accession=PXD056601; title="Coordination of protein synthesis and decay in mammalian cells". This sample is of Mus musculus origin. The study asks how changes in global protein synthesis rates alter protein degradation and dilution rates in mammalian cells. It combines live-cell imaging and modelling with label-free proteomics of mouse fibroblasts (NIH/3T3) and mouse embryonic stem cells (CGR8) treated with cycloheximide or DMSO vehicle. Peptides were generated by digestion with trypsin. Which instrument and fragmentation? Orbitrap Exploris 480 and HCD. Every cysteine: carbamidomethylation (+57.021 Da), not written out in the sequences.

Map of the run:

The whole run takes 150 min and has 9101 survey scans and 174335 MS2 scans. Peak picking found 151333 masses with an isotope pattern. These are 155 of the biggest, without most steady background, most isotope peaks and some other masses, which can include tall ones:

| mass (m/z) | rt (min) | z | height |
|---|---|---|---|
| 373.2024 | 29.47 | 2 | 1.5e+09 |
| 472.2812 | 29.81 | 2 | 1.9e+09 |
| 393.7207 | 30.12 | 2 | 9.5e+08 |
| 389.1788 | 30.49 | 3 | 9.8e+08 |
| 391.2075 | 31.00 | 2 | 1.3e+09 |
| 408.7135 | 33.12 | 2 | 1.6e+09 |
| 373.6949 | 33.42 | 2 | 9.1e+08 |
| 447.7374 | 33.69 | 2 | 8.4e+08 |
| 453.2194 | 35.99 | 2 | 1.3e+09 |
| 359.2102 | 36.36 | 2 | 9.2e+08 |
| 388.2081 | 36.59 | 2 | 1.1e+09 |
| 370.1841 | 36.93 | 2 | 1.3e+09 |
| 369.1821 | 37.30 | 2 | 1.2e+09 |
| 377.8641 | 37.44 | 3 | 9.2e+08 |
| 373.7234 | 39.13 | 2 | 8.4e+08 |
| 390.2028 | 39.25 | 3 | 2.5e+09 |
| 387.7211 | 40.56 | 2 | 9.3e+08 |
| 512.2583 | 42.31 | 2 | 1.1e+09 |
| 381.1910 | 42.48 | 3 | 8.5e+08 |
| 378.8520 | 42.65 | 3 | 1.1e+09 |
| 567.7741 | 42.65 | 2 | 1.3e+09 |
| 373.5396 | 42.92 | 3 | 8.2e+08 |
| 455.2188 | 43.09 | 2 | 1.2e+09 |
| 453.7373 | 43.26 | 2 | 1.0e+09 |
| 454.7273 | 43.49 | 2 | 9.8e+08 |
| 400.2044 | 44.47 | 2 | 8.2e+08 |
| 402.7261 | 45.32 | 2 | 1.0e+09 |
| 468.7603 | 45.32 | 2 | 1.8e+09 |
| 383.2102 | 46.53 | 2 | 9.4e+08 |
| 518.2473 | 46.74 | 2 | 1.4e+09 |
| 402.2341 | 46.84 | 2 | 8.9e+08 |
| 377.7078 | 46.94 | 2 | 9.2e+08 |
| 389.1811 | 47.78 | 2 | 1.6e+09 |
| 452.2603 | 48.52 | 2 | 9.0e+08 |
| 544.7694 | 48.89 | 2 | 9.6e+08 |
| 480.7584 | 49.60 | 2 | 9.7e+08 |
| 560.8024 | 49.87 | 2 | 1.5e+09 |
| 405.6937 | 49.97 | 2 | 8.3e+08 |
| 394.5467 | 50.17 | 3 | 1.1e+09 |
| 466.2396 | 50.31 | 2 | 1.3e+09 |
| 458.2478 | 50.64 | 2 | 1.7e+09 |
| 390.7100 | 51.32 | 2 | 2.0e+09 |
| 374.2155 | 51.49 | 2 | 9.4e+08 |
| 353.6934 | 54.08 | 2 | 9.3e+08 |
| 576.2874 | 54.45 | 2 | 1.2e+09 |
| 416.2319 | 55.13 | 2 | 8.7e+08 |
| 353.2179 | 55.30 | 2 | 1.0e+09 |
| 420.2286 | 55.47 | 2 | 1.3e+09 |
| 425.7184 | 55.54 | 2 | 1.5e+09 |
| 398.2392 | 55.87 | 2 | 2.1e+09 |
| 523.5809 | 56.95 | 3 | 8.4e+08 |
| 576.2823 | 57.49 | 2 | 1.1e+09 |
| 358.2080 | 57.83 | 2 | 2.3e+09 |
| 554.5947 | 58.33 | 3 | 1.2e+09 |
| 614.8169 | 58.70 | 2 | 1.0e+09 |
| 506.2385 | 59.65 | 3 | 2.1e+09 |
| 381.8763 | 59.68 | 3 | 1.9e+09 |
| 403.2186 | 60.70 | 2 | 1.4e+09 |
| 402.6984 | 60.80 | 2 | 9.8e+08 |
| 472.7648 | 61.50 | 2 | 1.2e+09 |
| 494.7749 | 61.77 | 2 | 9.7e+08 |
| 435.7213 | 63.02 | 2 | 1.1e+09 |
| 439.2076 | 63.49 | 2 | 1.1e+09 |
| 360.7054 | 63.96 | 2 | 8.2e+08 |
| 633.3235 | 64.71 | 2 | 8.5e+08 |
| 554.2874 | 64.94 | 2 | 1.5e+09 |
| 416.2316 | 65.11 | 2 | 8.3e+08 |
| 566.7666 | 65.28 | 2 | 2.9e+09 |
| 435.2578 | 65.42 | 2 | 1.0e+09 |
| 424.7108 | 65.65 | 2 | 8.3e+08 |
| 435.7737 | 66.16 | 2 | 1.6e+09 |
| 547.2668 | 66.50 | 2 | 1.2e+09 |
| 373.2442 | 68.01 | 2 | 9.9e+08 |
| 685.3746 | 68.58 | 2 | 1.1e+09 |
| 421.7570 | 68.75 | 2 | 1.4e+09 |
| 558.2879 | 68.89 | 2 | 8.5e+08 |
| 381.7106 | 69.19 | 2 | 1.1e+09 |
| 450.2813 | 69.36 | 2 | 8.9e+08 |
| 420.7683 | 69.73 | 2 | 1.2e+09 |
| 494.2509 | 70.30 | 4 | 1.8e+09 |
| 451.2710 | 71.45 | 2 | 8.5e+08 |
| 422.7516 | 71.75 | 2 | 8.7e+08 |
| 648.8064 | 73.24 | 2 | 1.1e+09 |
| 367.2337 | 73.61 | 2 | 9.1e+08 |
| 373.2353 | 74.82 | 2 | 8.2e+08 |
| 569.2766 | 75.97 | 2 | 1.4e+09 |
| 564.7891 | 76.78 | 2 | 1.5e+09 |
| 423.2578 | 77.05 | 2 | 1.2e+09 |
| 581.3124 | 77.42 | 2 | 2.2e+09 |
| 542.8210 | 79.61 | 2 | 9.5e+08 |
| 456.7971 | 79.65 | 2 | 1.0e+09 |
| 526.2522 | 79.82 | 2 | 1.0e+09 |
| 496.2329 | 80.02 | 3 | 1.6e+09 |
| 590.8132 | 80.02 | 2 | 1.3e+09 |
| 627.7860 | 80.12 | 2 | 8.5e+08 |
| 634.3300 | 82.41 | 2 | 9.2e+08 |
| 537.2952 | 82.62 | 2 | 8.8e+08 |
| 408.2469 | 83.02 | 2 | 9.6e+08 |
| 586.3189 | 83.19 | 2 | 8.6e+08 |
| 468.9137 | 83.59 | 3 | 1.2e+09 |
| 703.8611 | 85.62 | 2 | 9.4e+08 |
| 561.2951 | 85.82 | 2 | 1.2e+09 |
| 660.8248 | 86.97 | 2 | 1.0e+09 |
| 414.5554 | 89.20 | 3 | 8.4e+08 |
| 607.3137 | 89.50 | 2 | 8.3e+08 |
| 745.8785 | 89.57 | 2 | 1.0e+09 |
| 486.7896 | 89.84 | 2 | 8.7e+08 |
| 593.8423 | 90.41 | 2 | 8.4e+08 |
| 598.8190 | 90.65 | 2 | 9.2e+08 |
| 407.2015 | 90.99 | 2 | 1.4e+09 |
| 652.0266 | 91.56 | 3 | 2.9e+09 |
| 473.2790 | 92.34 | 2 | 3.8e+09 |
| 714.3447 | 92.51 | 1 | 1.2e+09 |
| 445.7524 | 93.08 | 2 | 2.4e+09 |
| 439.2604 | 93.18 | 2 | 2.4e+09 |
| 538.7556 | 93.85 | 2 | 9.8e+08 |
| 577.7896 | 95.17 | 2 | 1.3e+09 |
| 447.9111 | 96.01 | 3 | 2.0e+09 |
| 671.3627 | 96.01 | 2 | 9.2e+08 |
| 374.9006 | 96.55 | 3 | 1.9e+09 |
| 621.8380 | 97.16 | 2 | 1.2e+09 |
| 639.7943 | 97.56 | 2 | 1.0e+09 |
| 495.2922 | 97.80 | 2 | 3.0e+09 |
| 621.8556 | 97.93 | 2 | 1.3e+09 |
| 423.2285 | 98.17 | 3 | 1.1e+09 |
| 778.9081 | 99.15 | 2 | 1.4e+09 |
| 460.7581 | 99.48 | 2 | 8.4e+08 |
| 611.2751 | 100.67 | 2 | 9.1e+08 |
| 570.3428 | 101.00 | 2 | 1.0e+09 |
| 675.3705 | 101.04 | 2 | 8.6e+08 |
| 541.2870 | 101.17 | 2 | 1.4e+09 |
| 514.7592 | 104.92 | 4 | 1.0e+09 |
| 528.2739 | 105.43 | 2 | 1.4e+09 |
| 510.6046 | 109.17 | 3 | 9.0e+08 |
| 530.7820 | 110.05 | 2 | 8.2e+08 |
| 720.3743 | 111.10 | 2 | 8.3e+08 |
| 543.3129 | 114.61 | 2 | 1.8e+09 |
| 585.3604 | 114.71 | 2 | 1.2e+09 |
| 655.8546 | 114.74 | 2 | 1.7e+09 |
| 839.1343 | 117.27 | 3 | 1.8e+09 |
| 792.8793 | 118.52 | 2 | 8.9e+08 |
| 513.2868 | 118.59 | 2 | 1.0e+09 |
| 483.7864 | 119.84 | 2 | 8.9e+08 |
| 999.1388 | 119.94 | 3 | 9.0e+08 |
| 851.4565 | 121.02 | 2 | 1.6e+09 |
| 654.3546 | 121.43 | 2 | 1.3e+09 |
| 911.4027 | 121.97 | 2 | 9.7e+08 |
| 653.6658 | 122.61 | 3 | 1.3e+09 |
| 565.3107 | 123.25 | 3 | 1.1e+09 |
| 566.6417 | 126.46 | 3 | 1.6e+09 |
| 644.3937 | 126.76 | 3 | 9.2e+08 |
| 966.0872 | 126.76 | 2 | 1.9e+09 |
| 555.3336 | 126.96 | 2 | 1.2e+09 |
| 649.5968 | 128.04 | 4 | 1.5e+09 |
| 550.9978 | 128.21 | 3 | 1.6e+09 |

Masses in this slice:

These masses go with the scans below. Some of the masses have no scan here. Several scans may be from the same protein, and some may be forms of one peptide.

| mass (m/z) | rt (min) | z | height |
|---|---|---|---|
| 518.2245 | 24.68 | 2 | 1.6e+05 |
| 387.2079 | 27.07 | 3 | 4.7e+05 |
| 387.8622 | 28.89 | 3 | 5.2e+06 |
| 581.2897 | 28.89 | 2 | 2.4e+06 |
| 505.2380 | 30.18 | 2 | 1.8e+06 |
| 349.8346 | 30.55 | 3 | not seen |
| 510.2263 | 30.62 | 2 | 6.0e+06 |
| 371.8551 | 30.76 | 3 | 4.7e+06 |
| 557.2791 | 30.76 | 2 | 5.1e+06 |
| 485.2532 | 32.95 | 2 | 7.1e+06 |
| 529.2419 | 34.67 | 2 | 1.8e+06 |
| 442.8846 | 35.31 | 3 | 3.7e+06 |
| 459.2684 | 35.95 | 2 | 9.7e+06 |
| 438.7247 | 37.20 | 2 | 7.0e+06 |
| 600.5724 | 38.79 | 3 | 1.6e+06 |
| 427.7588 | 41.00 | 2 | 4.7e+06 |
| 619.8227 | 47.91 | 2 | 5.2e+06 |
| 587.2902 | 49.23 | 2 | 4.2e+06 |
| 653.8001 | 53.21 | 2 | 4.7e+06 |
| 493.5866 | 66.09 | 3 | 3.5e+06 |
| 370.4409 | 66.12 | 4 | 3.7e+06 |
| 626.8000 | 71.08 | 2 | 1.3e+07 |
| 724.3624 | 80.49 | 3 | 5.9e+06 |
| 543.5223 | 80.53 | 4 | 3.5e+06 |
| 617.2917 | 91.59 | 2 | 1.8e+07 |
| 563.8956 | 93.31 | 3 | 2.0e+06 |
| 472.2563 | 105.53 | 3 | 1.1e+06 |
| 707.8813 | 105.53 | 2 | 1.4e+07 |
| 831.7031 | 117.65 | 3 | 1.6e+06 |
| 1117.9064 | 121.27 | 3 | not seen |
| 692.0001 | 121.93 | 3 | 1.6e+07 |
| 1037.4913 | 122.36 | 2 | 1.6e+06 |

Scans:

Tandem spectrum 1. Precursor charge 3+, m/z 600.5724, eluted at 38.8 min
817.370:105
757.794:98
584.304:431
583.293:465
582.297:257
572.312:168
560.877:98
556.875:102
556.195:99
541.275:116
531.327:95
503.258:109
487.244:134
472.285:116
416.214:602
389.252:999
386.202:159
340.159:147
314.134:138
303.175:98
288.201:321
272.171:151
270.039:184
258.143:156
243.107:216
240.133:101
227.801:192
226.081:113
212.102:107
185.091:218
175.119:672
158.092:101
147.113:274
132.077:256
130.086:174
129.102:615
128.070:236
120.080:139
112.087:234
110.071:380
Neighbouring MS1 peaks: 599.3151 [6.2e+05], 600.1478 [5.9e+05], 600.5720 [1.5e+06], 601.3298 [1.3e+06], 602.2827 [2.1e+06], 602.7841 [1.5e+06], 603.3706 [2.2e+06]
Assigned peaks: -
Putative peptide: unassigned

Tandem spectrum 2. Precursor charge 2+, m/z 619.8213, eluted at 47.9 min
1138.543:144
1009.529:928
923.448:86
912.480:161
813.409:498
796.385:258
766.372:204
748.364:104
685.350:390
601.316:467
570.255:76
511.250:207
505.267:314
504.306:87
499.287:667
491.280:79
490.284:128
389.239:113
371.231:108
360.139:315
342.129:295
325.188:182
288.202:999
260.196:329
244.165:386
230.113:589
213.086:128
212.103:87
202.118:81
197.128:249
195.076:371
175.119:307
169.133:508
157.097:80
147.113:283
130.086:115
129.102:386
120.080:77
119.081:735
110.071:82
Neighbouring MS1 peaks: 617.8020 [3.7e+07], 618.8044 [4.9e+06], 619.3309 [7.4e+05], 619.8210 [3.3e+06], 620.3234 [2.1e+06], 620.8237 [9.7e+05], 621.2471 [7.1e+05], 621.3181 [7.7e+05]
Assigned peaks: -
Putative peptide: none found

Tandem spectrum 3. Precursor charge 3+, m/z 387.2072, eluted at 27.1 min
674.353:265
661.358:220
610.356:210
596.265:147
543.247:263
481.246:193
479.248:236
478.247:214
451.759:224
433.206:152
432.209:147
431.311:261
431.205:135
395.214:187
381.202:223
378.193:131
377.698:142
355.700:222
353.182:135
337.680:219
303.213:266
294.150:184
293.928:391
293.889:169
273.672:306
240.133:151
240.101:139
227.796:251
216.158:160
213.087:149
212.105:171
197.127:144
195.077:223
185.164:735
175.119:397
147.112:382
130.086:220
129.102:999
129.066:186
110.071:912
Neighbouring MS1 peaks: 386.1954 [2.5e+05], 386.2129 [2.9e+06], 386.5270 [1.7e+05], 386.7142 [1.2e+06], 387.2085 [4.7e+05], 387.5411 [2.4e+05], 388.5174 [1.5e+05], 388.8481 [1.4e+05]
Assigned peaks: {"y1": 147.112, "y2": 303.213, "y3": 431.311, "y3^2+": 216.158, "y4^2+": 273.672, "y5": 661.358, "y6^2+": 395.214, "y7^2+": 451.759, "y1-H2O": 129.102, "y1-NH3": 130.086, "b2-H2O": 240.101, "b3-H2O": 353.182, "b4-H2O": 481.246, "b5-H2O": 596.265, "p-H2O^3+": 381.202}
Putative peptide: QELQDDKRK
Assignment confidence: 99%

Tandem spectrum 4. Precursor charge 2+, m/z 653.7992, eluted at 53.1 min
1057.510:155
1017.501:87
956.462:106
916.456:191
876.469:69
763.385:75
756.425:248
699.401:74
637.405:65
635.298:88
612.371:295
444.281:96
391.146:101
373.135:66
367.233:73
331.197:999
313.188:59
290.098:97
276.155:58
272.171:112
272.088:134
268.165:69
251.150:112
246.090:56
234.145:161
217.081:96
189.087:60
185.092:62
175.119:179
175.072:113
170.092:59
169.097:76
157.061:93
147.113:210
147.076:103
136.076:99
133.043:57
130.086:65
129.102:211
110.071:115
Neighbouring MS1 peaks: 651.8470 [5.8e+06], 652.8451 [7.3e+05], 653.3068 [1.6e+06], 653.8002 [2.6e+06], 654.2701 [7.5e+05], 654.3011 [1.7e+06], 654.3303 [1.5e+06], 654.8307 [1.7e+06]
Assigned peaks: {"y1": 147.113, "y2": 234.145, "y3": 331.197, "y4": 444.281, "y6": 612.371, "y7": 699.401, "y8": 756.425, "y9": 916.456, "y10": 1017.501, "b2": 175.072, "b3": 290.098, "b4": 391.146, "y1-H2O": 129.102, "y1-NH3": 130.086, "y3-H2O": 313.188, "b2-H2O": 157.061, "b3-H2O": 272.088, "b4-H2O": 373.135, "a2": 147.076, "internal PA": 169.097, "internal SP": 185.092, "internal DT-CO": 189.087, "internal DT": 217.081, "immonium C(cam)": 133.043}
Putative peptide: SSDTCGSPALPSK
Assignment confidence: 99%

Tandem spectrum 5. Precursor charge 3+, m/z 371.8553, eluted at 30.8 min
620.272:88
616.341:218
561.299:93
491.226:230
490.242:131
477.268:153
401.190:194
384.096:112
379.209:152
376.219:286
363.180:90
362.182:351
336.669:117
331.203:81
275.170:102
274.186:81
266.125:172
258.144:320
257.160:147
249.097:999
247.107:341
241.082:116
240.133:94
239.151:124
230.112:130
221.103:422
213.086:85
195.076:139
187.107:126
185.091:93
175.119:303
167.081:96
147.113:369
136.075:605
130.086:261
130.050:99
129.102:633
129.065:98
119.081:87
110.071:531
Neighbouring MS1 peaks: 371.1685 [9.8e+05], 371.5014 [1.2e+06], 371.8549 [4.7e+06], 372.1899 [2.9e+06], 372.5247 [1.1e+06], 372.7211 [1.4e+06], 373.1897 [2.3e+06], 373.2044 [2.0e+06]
Assigned peaks: {"y1": 147.113, "y2": 275.170, "y3": 376.219, "y4": 477.268, "b2": 266.125, "b3": 379.209, "y1-H2O": 129.102, "y1-NH3": 130.086, "y2-H2O": 257.160, "y2-NH3": 258.144, "b2-NH3": 249.097, "b3-NH3": 362.182, "b4-H2O": 490.242, "b4-NH3": 491.226, "b5-NH3": 620.272, "internal TQ": 230.112, "immonium H": 110.071}
Putative peptide: QHLEETTQK
Assignment confidence: 99%

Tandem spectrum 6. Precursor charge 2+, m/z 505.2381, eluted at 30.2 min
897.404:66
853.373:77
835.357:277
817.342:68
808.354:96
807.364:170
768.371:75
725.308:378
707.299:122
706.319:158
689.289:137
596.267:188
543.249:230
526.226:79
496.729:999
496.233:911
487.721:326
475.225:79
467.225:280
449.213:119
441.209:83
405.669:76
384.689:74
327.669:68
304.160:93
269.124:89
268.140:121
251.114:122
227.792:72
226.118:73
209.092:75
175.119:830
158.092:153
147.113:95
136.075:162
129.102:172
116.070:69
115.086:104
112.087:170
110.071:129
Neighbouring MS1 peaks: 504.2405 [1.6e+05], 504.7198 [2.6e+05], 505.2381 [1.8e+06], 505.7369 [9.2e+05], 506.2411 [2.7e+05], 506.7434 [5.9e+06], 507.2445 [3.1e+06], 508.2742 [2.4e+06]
Assigned peaks: {"y1": 175.119, "y2": 304.160, "y3": 467.225, "y4": 596.267, "y5": 725.308, "y6^2+": 441.209, "b4": 543.249, "b5": 706.319, "b6": 835.357, "y1-NH3": 158.092, "y3-H2O": 449.213, "y5-H2O": 707.299, "b2-NH3": 268.140, "b4-NH3": 526.226, "b5-NH3": 689.289, "b6-H2O": 817.342, "a6": 807.364, "p-H2O^2+": 496.233, "p-NH3^2+": 496.729, "immonium R-NH3": 112.087, "immonium Y": 136.075}
Putative peptide: QREEYER
Assignment confidence: 99%

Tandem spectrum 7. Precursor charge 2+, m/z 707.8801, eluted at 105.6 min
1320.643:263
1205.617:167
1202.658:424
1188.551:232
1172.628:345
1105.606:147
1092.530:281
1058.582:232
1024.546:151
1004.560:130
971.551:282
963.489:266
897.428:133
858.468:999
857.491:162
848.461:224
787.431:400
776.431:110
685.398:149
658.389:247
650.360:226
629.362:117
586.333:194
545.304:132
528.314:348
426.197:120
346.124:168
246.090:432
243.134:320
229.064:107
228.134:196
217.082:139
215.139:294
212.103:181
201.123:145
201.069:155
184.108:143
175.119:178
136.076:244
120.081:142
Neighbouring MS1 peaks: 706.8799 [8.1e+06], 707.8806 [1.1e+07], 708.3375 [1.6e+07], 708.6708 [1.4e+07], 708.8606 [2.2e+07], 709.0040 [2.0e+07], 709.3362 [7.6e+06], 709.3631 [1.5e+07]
Assigned peaks: {"y1": 175.119, "y4": 545.304, "y5": 658.389, "y6": 787.431, "y7": 858.468, "y8": 971.551, "y9": 1058.582, "y10": 1172.628, "b2": 243.134, "b4-H2O": 426.197, "a2": 215.139}
Putative peptide: LENSLAELEQLR
Assignment confidence: 99%
Probable second peptide in the scan: MNLSEEVDLEDYVARPDK/3 at m/z 708.34, with b2 246.090, y5 586.333, y6 685.398, y7 848.461, y8 963.489, y9 1092.530, y10 1205.617, y11 1320.643

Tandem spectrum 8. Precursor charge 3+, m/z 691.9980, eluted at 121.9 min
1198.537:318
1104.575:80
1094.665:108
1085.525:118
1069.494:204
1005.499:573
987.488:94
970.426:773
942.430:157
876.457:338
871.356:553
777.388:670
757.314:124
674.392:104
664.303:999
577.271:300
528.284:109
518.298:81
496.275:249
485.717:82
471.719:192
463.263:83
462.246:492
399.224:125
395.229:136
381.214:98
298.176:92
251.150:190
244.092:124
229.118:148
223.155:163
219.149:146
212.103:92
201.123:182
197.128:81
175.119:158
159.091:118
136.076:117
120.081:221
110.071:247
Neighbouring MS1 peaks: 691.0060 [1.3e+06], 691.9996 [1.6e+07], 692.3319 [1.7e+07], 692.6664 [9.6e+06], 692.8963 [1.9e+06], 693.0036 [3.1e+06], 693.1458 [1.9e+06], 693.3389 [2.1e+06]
Assigned peaks: {"y1": 175.119, "y3": 462.246, "y4": 577.271, "y5": 664.303, "y6": 777.388, "y7": 876.457, "y8": 1005.499, "y9": 1104.575, "b6": 757.314, "b7": 871.356, "b8": 970.426, "b8^2+": 485.717, "b9": 1069.494, "b10": 1198.537, "y8-H2O": 987.488, "a2": 219.149, "a8": 942.430, "internal LS": 201.123, "internal VE": 229.118, "internal EN": 244.092, "immonium H": 110.071, "immonium F": 120.081, "immonium W": 159.091}
Putative peptide: VFEDHENVVEVLSDWTR
Assignment confidence: 98%

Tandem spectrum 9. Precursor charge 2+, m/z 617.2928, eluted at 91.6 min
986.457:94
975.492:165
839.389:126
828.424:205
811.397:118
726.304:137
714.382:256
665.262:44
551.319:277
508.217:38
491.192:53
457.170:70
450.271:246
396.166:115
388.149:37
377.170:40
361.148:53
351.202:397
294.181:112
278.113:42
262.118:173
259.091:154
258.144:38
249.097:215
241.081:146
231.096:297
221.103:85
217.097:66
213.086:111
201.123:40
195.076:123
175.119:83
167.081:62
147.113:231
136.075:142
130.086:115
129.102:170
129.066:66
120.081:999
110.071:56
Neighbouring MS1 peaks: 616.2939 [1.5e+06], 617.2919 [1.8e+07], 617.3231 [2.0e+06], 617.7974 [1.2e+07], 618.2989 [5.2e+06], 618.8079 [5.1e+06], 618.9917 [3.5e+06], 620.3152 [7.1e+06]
Assigned peaks: {"y1": 147.113, "y2": 294.181, "y3": 351.202, "y4": 450.271, "y5": 551.319, "y6": 714.382, "y7": 828.424, "y8": 975.492, "b2": 259.091, "y1-H2O": 129.102, "y1-NH3": 130.086, "y7-NH3": 811.397, "b2-H2O": 241.081, "b3-H2O": 388.149, "b5-H2O": 665.262, "a2": 231.096, "internal TV": 201.123, "internal TVG": 258.144, "internal FN": 262.118, "internal NY": 278.113, "immonium F": 120.081, "immonium Y": 136.075}
Putative peptide: EEFNYTVGFK
Assignment confidence: 99%

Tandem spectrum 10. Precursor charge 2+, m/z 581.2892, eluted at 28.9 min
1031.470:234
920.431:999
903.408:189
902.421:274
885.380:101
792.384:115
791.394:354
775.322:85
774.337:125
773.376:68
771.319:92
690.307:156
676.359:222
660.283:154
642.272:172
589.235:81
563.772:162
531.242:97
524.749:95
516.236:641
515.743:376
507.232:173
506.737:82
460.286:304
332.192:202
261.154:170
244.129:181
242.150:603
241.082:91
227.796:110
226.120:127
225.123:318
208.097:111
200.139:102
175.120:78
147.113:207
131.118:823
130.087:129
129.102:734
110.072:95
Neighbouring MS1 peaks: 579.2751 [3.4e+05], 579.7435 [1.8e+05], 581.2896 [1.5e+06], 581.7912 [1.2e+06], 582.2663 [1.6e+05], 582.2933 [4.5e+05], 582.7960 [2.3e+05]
Assigned peaks: {"y1": 147.113, "y2": 261.154, "y3": 332.192, "y4": 460.286, "y6": 676.359, "y7": 791.394, "y8": 920.431, "y9^2+": 524.749, "b2": 242.150, "y1-H2O": 129.102, "y1-NH3": 130.087, "y2-NH3": 244.129, "y7-H2O": 773.376, "y8-H2O": 902.421, "y8-NH3": 903.408, "y9-NH3": 1031.470, "y9-H2O^2+": 515.743, "y9-NH3^2+": 516.236, "b2-NH3": 225.123, "internal KA": 200.139}
Putative peptide: LQEDTDKANK
Assignment confidence: 99%

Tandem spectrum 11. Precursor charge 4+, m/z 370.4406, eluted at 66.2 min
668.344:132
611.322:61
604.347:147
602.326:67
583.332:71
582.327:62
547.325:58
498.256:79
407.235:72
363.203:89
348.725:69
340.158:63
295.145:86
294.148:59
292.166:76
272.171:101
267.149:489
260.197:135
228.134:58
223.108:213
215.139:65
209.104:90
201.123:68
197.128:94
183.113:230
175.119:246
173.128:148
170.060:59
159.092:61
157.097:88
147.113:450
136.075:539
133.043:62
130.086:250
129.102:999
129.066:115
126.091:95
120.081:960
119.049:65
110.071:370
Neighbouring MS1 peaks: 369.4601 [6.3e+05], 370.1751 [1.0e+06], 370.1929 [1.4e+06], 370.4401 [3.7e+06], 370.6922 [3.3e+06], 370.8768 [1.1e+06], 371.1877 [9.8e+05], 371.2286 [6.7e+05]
Assigned peaks: {"y1": 147.113, "y2": 260.197, "b2": 292.166, "b3": 363.203, "y1-H2O": 129.102, "y1-NH3": 130.086, "immonium H": 110.071, "immonium F": 120.081, "immonium C(cam)": 133.043, "immonium Y": 136.075}
Putative peptide: YKAPTDHCFVLK
Assignment confidence: 90%

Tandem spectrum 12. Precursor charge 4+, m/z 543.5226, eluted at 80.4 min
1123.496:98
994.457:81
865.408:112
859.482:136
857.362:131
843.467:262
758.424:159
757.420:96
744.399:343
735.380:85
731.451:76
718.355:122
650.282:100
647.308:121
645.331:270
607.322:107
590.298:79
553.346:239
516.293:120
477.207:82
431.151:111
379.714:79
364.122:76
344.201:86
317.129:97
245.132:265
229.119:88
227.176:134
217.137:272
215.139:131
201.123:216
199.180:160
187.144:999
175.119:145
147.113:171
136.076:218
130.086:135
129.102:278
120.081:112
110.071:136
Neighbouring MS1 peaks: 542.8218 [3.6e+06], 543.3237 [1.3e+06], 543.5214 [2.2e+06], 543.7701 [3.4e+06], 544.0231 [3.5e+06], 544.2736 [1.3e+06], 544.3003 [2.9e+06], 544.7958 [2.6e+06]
Assigned peaks: {"y1": 147.113, "y5": 650.282, "y7": 865.408, "y8": 994.457, "y9": 1123.496, "b2": 215.139, "y1-H2O": 129.102, "y1-NH3": 130.086, "y5-NH3^2+": 317.129, "a2": 187.144, "immonium H": 110.071}
Putative peptide: TIQDHLLQVEESKDQMEK
Assignment confidence: 90%
Probable second peptide in the scan: MLVVEVANGR/2 at m/z 544.30, with y1 175.119, b2 245.132, b3 344.201, y6 645.331, y7 744.399, y8 843.467

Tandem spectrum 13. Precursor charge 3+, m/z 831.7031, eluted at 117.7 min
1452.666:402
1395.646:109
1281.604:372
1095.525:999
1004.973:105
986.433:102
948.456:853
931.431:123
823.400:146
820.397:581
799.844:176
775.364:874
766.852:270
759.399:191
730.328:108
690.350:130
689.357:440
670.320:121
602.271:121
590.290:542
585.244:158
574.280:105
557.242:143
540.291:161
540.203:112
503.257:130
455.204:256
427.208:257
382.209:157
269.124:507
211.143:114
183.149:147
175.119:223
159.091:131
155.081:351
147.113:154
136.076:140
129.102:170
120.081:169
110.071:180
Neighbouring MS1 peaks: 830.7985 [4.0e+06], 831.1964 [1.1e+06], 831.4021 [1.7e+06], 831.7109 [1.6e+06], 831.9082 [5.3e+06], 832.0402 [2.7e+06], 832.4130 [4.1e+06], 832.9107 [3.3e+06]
Assigned peaks: {"y1": 147.113, "y8": 986.433, "y14^2+": 799.844, "b6": 670.320, "y1-H2O": 129.102, "b5-NH3": 540.203, "immonium F": 120.081}
Putative peptide: QENQGLPGAPGNSEQDFMSDLMK
Assignment confidence: 60%
Not ruled out: something unlisted (40%)

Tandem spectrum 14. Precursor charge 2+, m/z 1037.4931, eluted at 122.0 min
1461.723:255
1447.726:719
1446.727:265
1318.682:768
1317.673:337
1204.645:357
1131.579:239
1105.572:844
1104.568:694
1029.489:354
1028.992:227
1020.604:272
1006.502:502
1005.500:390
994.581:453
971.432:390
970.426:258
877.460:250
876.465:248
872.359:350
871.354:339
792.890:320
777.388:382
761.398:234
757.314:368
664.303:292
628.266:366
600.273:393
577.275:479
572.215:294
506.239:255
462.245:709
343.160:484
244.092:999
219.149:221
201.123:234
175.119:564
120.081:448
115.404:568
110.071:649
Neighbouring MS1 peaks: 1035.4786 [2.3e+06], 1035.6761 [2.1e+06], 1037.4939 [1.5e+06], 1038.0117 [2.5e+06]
Same neutral mass as scan 8, at another charge and at about the same time. Shared peaks include scan 8's y1, y3, y4, y5, y6, y7, y8 and y9.
Assigned peaks: {"y1": 175.119, "y3": 462.245, "y4": 577.275, "y5": 664.303, "y6": 777.388, "y7": 876.465, "y8": 1005.500, "y9": 1104.568, "y11": 1317.673, "y12": 1446.727, "b5": 628.266, "b6": 757.314, "b7": 871.354, "b8": 970.426, "a2": 219.149, "a5": 600.273, "p-NH3^2+": 1028.992, "internal LS": 201.123, "internal EN": 244.092, "internal ENV": 343.160, "immonium H": 110.071, "immonium F": 120.081, "b7 13C": 872.359, "p-NH3^2+ 13C": 1029.489, "y9 13C": 1105.572}
Putative peptide: VFEDHENVVEVLSDWTR
Assignment confidence: 99%

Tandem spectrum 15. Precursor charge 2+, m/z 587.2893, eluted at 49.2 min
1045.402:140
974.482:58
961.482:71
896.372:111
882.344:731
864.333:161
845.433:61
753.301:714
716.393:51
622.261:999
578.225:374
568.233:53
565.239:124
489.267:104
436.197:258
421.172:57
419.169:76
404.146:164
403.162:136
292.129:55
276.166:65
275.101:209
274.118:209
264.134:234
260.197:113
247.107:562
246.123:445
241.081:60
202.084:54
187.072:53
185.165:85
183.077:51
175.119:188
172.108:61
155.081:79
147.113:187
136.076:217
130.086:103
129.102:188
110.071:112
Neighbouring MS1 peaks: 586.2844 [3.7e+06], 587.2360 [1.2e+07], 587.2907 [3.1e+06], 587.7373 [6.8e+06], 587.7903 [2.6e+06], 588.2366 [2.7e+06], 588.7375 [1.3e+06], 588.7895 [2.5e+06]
Assigned peaks: {"y1": 147.113, "y2": 260.197, "y4": 489.267, "y6": 716.393, "y7": 845.433, "y8": 974.482, "y1-H2O": 129.102, "y1-NH3": 130.086, "b2-NH3": 183.077, "b5-H2O": 568.233, "b8-H2O": 896.372, "a2": 172.108}
Putative peptide: QAEEQVNDLK
Assignment confidence: 90%
Probable second peptide in the scan: QYEMGECTR/2 at m/z 587.24, with y1 175.119, y2 276.166, b2 292.129, b3 421.172, y3 436.197, y4 565.239, y5 622.261, y6 753.301, y7 882.344, y8 1045.402

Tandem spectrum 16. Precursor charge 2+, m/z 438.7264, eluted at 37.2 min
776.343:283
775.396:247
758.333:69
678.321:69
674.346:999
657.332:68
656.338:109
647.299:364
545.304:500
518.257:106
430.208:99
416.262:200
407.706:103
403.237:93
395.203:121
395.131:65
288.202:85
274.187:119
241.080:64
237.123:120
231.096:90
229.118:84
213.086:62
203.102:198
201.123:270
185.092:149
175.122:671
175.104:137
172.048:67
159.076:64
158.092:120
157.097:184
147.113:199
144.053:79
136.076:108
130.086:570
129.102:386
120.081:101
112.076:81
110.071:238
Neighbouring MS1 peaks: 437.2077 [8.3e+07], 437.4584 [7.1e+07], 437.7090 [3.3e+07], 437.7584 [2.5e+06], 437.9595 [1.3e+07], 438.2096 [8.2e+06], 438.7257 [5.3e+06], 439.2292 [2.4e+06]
Assigned peaks: {"y1": 175.122, "y2": 288.202, "y3": 416.262, "y4": 545.304, "y5": 674.346, "y6": 775.396, "b2": 203.102, "y1-NH3": 158.092, "y5-H2O": 656.338, "b2-H2O": 185.092, "p-NH3^2+": 430.208, "internal TE-H2O": 213.086, "internal TE": 231.096}
Putative peptide: TTEEQLR
Assignment confidence: 99%

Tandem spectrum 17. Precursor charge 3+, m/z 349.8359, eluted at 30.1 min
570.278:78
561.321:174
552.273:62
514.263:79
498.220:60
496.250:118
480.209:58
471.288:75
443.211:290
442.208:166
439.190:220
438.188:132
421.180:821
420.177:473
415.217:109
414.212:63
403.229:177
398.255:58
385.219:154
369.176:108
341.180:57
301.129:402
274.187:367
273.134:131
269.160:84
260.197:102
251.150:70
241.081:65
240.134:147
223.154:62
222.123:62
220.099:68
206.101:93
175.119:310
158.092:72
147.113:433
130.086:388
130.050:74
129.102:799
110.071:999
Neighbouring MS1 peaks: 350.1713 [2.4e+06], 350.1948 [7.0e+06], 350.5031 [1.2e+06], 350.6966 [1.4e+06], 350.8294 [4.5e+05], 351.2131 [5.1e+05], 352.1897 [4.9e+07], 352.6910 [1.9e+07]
Assigned peaks: {"y1": 175.119, "y2": 274.187, "y3": 403.229, "y1-NH3": 158.092, "y3-H2O": 385.219, "y4-H2O": 514.263, "b2-H2O": 240.134, "b3-H2O": 369.176, "b4-H2O": 498.220}
Putative peptide: EKEEEEVR
Assignment confidence: 90%

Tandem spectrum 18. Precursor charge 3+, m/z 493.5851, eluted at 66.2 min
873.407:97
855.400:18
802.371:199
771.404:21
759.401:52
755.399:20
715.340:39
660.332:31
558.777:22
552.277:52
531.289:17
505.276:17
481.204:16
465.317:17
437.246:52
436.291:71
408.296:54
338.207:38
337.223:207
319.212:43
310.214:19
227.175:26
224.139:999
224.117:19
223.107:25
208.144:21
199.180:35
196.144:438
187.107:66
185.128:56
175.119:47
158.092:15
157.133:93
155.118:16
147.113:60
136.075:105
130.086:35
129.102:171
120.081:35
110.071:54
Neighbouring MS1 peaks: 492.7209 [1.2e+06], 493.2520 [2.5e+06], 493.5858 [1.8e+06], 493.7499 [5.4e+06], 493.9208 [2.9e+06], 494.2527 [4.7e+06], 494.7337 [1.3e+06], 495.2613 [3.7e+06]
Assigned peaks: {"y1": 147.113, "y9^2+": 558.777, "y1-H2O": 129.102, "y1-NH3": 130.086, "immonium H": 110.071, "immonium F": 120.081, "immonium Y": 136.075}
Putative peptide: YKAPTDHCFVLK
Assignment confidence: 60%
Not ruled out: ASRIDDGSLTSQTK (20%); something unlisted (20%)

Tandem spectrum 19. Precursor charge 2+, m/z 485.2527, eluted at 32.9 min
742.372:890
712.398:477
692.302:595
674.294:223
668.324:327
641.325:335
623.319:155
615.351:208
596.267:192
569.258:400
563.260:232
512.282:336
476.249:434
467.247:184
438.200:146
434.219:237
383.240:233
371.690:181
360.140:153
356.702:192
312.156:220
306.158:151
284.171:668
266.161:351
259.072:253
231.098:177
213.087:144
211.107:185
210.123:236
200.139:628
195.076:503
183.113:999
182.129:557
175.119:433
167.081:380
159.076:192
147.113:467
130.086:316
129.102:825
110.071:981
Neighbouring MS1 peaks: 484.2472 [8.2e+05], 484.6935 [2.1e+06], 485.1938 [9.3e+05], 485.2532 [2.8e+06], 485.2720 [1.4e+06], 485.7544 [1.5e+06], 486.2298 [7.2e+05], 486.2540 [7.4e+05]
Assigned peaks: {"y1": 147.113, "y2": 284.171, "y3": 383.240, "y4": 512.282, "y5": 641.325, "y6": 742.372, "y6^2+": 371.690, "y1-H2O": 129.102, "y1-NH3": 130.086, "y2-H2O": 266.161, "y5-H2O": 623.319, "b2-H2O": 210.123, "b2-NH3": 211.107, "b3-NH3": 312.156, "b5-H2O": 569.258, "b6-H2O": 668.324, "a2": 200.139, "p-H2O^2+": 476.249, "internal TE-H2O": 213.087, "internal TE": 231.098, "internal TEE": 360.140, "immonium H": 110.071}
Putative peptide: QVTEEVHK
Assignment confidence: 99%

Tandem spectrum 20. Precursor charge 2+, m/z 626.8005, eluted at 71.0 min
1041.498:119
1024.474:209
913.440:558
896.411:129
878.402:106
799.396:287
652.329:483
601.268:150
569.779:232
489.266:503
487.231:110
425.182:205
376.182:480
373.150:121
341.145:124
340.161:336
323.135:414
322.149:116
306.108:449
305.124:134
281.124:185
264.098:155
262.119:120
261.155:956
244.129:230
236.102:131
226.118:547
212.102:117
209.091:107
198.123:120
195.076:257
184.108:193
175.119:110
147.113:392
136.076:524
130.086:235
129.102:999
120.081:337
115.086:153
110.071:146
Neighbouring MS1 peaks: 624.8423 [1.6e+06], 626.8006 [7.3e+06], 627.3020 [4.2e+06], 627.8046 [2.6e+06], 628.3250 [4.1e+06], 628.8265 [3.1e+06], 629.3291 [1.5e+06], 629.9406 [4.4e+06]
Assigned peaks: {"y1": 147.113, "y2": 261.155, "y3": 376.182, "y4": 489.266, "y5": 652.329, "y6": 799.396, "y7": 913.440, "y8": 1041.498, "y9^2+": 569.779, "b2": 212.102, "b3": 340.161, "b5": 601.268, "y1-H2O": 129.102, "y1-NH3": 130.086, "y2-NH3": 244.129, "y7-NH3": 896.411, "y8-NH3": 1024.474, "b2-NH3": 195.076, "b3-H2O": 322.149, "b3-NH3": 323.135, "a2": 184.108, "internal PQ-CO": 198.123, "internal PQ": 226.118, "internal NF": 262.119, "internal NFY": 425.182, "internal PQNF": 487.231, "immonium F": 120.081, "immonium Y": 136.076}
Putative peptide: NPQNFYLDNK
Assignment confidence: 99%

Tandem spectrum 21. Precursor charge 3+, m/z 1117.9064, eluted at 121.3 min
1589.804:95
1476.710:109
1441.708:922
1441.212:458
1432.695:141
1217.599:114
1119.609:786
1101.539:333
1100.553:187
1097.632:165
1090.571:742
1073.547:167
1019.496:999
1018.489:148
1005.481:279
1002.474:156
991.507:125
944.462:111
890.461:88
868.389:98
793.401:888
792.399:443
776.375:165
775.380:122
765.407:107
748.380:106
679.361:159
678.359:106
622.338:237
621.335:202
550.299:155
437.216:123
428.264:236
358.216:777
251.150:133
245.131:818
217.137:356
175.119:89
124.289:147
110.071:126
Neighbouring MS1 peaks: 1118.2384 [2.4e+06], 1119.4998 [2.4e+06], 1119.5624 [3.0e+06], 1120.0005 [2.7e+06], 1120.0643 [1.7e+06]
Assigned peaks: {"y1": 175.119, "y4": 428.264, "y8": 944.462, "y11": 1217.599, "y14": 1476.710, "y15": 1589.804, "y29^2+": 1441.212, "b2": 245.131, "b3": 358.216, "y29-NH3^2+": 1432.695, "a2": 217.137, "immonium H": 110.071, "y29^2+ 13C": 1441.708}
Putative peptide: MLLLPSAAEGQGTAITHALTSASSVCQVEPVGR
Assignment confidence: 90%

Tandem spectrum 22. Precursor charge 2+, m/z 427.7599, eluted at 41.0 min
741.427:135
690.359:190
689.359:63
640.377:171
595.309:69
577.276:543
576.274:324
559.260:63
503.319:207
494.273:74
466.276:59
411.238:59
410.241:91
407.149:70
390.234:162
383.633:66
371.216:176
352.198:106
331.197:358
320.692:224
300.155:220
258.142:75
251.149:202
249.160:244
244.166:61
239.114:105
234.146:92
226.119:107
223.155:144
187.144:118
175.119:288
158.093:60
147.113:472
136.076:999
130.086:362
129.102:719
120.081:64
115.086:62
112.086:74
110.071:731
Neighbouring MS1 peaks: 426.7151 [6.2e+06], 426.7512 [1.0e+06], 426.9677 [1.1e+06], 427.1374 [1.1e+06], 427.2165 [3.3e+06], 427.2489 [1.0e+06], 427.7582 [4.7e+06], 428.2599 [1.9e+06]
Assigned peaks: {"y1": 147.113, "y4": 390.234, "y5": 503.319, "y6": 640.377, "y6^2+": 320.692, "y7": 741.427, "y7^2+": 371.216, "b3": 352.198, "y1-H2O": 129.102, "y1-NH3": 130.086, "a2": 187.144, "internal LSG": 258.142, "immonium H": 110.071}
Putative peptide: ITHLSGVK
Assignment confidence: 99%

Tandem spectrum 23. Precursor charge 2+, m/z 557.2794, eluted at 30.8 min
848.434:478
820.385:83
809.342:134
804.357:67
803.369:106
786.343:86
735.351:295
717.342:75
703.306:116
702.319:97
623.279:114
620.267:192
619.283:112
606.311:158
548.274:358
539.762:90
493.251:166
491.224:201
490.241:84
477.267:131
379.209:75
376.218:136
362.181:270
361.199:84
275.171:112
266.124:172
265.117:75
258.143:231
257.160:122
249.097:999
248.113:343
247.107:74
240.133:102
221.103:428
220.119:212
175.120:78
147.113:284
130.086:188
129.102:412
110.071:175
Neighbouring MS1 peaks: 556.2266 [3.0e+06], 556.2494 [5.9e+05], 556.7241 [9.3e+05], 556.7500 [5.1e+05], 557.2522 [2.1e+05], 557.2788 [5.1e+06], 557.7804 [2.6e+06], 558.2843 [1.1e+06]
Same neutral mass as scan 5, in a different charge state and at about the same time. The peaks in common include that scan's b2, b3, y1, y2, y3 and y4.
Assigned peaks: {"y1": 147.113, "y2": 275.171, "y3": 376.218, "y4": 477.267, "y5": 606.311, "y6": 735.351, "y7": 848.434, "y8^2+": 493.251, "b2": 266.124, "b3": 379.209, "y1-H2O": 129.102, "y1-NH3": 130.086, "y2-H2O": 257.160, "y2-NH3": 258.143, "y6-H2O": 717.342, "b2-H2O": 248.113, "b2-NH3": 249.097, "b3-H2O": 361.199, "b3-NH3": 362.181, "b4-H2O": 490.241, "b4-NH3": 491.224, "b5-H2O": 619.283, "b5-NH3": 620.267, "p-H2O^2+": 548.274, "immonium H": 110.071}
Putative peptide: QHLEETTQK
Assignment confidence: 99%

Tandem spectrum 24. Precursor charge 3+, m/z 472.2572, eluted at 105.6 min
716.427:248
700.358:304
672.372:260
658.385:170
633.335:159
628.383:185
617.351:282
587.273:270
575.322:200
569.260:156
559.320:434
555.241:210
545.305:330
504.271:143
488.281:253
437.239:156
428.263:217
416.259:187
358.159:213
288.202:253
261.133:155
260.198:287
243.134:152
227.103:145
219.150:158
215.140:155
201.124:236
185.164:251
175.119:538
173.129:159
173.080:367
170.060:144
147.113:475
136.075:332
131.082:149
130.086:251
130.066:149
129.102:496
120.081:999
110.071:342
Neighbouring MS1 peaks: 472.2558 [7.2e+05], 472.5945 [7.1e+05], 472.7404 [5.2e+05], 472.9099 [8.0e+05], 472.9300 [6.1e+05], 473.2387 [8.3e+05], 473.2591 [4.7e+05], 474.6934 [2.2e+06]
The same neutral mass as scan 7, in a different charge state and at about the same time. The peaks in common include scan 7's b2, y1, y4 and y5.
Assigned peaks: {"y1": 175.119, "y2": 288.202, "y3": 416.259, "y4": 545.305, "y5": 658.385, "b2": 243.134, "a2": 215.140}
Putative peptide: LENSLAELEQLR
Assignment confidence: 99%

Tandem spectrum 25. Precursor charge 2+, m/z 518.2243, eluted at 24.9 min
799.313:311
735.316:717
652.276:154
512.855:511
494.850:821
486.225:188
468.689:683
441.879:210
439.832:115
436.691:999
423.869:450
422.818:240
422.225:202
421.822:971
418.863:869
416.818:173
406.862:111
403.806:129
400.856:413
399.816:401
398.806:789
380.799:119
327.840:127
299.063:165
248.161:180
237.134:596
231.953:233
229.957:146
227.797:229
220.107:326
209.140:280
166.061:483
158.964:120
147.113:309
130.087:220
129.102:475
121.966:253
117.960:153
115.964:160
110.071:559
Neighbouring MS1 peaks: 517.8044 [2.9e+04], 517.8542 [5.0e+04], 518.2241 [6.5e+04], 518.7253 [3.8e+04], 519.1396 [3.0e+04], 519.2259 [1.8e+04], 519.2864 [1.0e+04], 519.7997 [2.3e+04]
Assigned peaks: {"y1": 147.113, "y2": 248.161, "y4": 422.225, "y6": 652.276, "y7": 799.313, "y8^2+": 468.689, "b2": 237.134, "y1-H2O": 129.102, "y1-NH3": 130.087, "y7-CH4SO": 735.316, "y8-CH4SO^2+": 436.691, "a2": 209.140, "p-CH4SO^2+": 486.225, "immonium H": 110.071}
Putative peptide: VHM(ox)DDSSTK
Assignment confidence: 99%

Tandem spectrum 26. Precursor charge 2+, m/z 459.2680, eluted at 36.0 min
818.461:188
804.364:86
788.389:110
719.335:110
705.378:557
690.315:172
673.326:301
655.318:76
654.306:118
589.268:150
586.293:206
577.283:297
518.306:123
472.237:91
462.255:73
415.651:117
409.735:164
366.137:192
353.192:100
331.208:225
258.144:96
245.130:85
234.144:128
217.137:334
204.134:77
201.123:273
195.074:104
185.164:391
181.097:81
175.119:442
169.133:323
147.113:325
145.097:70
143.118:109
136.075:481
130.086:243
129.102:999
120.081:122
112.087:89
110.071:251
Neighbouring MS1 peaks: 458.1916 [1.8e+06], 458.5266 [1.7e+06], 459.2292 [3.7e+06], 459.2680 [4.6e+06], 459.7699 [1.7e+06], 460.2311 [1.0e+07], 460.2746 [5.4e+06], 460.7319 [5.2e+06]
Assigned peaks: {"y1": 147.113, "y2": 234.144, "y4": 462.255, "y5": 577.283, "y6": 705.378, "y6^2+": 353.192, "y7": 818.461, "y7^2+": 409.735, "y1-H2O": 129.102, "y1-NH3": 130.086, "a2": 185.164, "internal KDEV": 472.237}
Putative peptide: VLKDEVSK
Assignment confidence: 99%

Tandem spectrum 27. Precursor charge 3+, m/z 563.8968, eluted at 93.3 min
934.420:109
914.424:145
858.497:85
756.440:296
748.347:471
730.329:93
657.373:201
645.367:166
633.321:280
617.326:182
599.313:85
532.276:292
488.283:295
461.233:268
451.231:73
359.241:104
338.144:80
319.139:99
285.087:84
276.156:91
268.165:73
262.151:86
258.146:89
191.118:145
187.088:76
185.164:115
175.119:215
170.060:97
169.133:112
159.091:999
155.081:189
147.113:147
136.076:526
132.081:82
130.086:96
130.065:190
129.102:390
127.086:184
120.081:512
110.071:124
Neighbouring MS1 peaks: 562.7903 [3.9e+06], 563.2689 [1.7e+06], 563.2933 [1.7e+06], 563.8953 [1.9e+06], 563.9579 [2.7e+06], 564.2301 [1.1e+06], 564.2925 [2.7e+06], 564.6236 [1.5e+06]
Assigned peaks: {"y1": 175.119, "y3": 359.241, "y4": 488.283, "y5": 617.326, "y5-H2O": 599.313, "immonium Y": 136.076}
Putative peptide: MNVSPDVNYEELAR, carrying an iron(III) ion in place of three protons (+52.911 Da) at an undetermined site
Assignment confidence: 40%
Not ruled out: something unlisted (60%)

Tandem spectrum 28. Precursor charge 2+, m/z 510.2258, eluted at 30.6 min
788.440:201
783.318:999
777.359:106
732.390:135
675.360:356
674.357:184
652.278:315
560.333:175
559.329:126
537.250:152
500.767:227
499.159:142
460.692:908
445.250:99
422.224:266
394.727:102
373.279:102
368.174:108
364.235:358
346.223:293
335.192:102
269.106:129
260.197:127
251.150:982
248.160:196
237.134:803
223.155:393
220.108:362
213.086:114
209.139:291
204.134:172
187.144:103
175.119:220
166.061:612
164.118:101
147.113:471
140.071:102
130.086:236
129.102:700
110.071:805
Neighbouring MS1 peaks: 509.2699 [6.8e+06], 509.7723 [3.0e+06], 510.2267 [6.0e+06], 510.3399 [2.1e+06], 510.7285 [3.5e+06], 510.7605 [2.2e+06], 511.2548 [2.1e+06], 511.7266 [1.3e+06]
Against scan 25, the neutral mass is about 16.00 Da lighter. Shared peaks include scan 25's b2, y1, y2, y4 and y6. Moved by the same mass, divided by the ion's charge: that scan's y7 to 783.318, y8^2+ to 460.692.
Assigned peaks: {"y1": 147.113, "y2": 248.160, "y3": 335.192, "y4": 422.224, "y5": 537.250, "y6": 652.278, "y7": 783.318, "y8^2+": 460.692, "b2": 237.134, "b3": 368.174, "y1-H2O": 129.102, "y1-NH3": 130.086, "a2": 209.139, "internal HM": 269.106, "internal HMDD": 499.159, "immonium H": 110.071}
Putative peptide: VHMDDSSTK
Assignment confidence: 99%

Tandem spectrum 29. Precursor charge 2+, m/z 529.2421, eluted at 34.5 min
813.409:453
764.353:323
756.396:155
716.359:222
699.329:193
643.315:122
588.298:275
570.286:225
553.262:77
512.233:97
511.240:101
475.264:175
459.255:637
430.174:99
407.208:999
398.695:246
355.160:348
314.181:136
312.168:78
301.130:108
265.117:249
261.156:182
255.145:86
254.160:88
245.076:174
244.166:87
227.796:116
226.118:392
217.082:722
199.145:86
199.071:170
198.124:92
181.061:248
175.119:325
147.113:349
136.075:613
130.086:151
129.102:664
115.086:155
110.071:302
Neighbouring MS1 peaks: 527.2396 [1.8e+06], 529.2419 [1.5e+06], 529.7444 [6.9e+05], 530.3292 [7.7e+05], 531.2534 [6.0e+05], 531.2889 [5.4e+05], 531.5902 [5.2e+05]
Assigned peaks: {"y1": 147.113, "y2": 261.156, "y4": 459.255, "y5": 588.298, "y6": 716.359, "y7": 813.409, "y7^2+": 407.208, "b2": 245.076, "y1-H2O": 129.102, "y1-NH3": 130.086, "y5-H2O": 570.286, "y6-NH3": 699.329, "y7-NH3^2+": 398.695, "a2": 217.082, "internal PQ-CO": 198.124, "internal PQ": 226.118, "internal EPQ": 355.160, "internal PQEPT": 553.262}
Putative peptide: DEPQEPTNK
Assignment confidence: 99%

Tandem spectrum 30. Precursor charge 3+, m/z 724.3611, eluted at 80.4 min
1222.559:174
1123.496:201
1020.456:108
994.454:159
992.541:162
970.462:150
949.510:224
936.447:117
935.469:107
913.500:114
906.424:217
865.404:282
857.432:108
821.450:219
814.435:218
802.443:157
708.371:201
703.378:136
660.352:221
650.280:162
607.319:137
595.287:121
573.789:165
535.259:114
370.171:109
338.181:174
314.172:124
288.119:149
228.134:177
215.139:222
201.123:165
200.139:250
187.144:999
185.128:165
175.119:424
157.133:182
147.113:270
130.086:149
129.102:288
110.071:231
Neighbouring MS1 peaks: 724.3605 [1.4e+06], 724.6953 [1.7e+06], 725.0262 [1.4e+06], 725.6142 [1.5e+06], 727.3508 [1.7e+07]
Same neutral mass as scan 12, at another charge and at about the same time. Shared peaks include that scan's b2, y1, y5, y7, y8 and y9.
Assigned peaks: {"y1": 147.113, "y4": 535.259, "y5": 650.280, "y7": 865.404, "y8": 994.454, "y9": 1123.496, "y10": 1222.559, "y14^2+": 857.432, "b2": 215.139, "b5": 595.287, "b6": 708.371, "b7": 821.450, "b8": 949.510, "y1-H2O": 129.102, "y1-NH3": 130.086, "y15-NH3^2+": 906.424, "y16-NH3^2+": 970.462, "a2": 187.144, "internal QV-CO": 200.139, "internal QV": 228.134, "immonium H": 110.071}
Putative peptide: TIQDHLLQVEESKDQMEK
Assignment confidence: 99%

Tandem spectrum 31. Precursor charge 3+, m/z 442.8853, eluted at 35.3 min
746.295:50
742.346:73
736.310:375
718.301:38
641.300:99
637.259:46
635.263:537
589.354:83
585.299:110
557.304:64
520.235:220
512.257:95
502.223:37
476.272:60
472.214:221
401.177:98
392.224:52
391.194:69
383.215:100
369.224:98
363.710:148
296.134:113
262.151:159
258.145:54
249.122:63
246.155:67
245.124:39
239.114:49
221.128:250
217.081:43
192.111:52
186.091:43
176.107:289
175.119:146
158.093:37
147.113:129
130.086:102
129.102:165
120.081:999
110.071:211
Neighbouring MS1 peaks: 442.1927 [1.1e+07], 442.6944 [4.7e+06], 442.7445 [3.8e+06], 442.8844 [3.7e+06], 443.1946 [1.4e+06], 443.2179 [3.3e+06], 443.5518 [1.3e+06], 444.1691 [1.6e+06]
Assigned peaks: {"y1": 175.119, "y2": 246.155, "y3": 383.215, "y3^2+": 192.111, "y4": 512.257, "y5": 641.300, "y1-NH3": 158.093, "immonium H": 110.071}
Putative peptide: TTEIPGSEEHAR
Assignment confidence: 75%
Not ruled out: something unlisted (25%)

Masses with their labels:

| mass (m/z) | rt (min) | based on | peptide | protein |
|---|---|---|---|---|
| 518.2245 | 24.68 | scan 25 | VHM(ox)DDSSTK | Apbb1ip |
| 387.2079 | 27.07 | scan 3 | QELQDDKRK | Tpr |
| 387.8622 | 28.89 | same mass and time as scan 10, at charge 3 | LQEDTDKANK | Tpr |
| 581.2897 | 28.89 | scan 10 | LQEDTDKANK | Tpr |
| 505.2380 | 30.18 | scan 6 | QREEYER | Tpr |
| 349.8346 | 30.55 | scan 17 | EKEEEEVR | Dnajc2 |
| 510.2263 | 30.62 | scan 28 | VHMDDSSTK | Apbb1ip |
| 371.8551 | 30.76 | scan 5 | QHLEETTQK | Tpr |
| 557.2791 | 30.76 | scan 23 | QHLEETTQK | Tpr |
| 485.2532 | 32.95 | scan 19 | QVTEEVHK | Tpr |
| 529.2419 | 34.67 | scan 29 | DEPQEPTNK | Tpr |
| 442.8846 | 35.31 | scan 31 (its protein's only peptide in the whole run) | TTEIPGSEEHAR (uncertain) | Fam170a, if the peptide is right (rests on one peptide) |
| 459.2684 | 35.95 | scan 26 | VLKDEVSK | Tpr |
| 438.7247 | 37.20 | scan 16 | TTEEQLR | Tpr |
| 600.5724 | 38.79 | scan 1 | not assigned | - |
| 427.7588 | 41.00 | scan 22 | ITHLSGVK | Tpr |
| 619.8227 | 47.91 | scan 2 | not assigned | - |
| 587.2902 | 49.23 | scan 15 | QAEEQVNDLK | Tpr |
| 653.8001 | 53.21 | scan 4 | SSDTCGSPALPSK | Apbb1ip |
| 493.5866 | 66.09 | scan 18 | YKAPTDHCFVLK (uncertain) | Apbb1ip, if the peptide is right |
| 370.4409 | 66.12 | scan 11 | YKAPTDHCFVLK | Apbb1ip |
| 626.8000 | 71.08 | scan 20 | NPQNFYLDNK | Apbb1ip |
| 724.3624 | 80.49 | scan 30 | TIQDHLLQVEESKDQMEK | Tpr |
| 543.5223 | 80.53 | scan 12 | TIQDHLLQVEESKDQMEK | Tpr |
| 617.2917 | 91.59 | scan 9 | EEFNYTVGFK | Apbb1ip |
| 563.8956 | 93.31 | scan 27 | MNVSPDVNYEELAR + an iron(III) ion in place of three protons (+52.911 Da) (site open) (only a guess) | Psmc3, if the peptide is right |
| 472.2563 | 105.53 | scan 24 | LENSLAELEQLR | Tpr |
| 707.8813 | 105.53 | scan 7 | LENSLAELEQLR | Tpr |
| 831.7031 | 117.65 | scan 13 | QENQGLPGAPGNSEQDFMSDLMK (uncertain) | Apbb1ip, if the peptide is right |
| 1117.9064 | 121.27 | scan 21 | MLLLPSAAEGQGTAITHALTSASSVCQVEPVGR | Dnajc2 |
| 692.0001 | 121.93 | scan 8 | VFEDHENVVEVLSDWTR | Apbb1ip |
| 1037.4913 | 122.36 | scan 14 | VFEDHENVVEVLSDWTR | Apbb1ip |

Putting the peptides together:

- Scans 3, 5, 6, 7, 10, 12, 15, 16, 19, 22, 23, 24, 26, 29 and 30: 12 peptides of Nucleoprotein TPR (Tpr, F6ZDS4). These scans cover residues 397-414, 514-520, 542-551, 657-668, 1017-1026, 1055-1062, 1090-1098, 1185-1193, 1211-1218, 1610-1616, 1634-1641 and 1699-1707 of its 2431 residues.
- Scans 4, 8, 9, 11, 14, 20, 25 and 28: 6 peptides of Amyloid beta A4 precursor protein-binding family B member 1-interacting protein (Apbb1ip, Q8R5A3). These scans cover residues 41-50, 185-193, 236-252, 272-281, 377-388 and 531-543 of its 670 residues. Scans 13 and 18 may belong here too.
- Scans 17 and 21: 2 peptides of DnaJ homolog subfamily C member 2 (Dnajc2, P54103). These scans cover residues 1-33 and 325-332 of its 621 residues.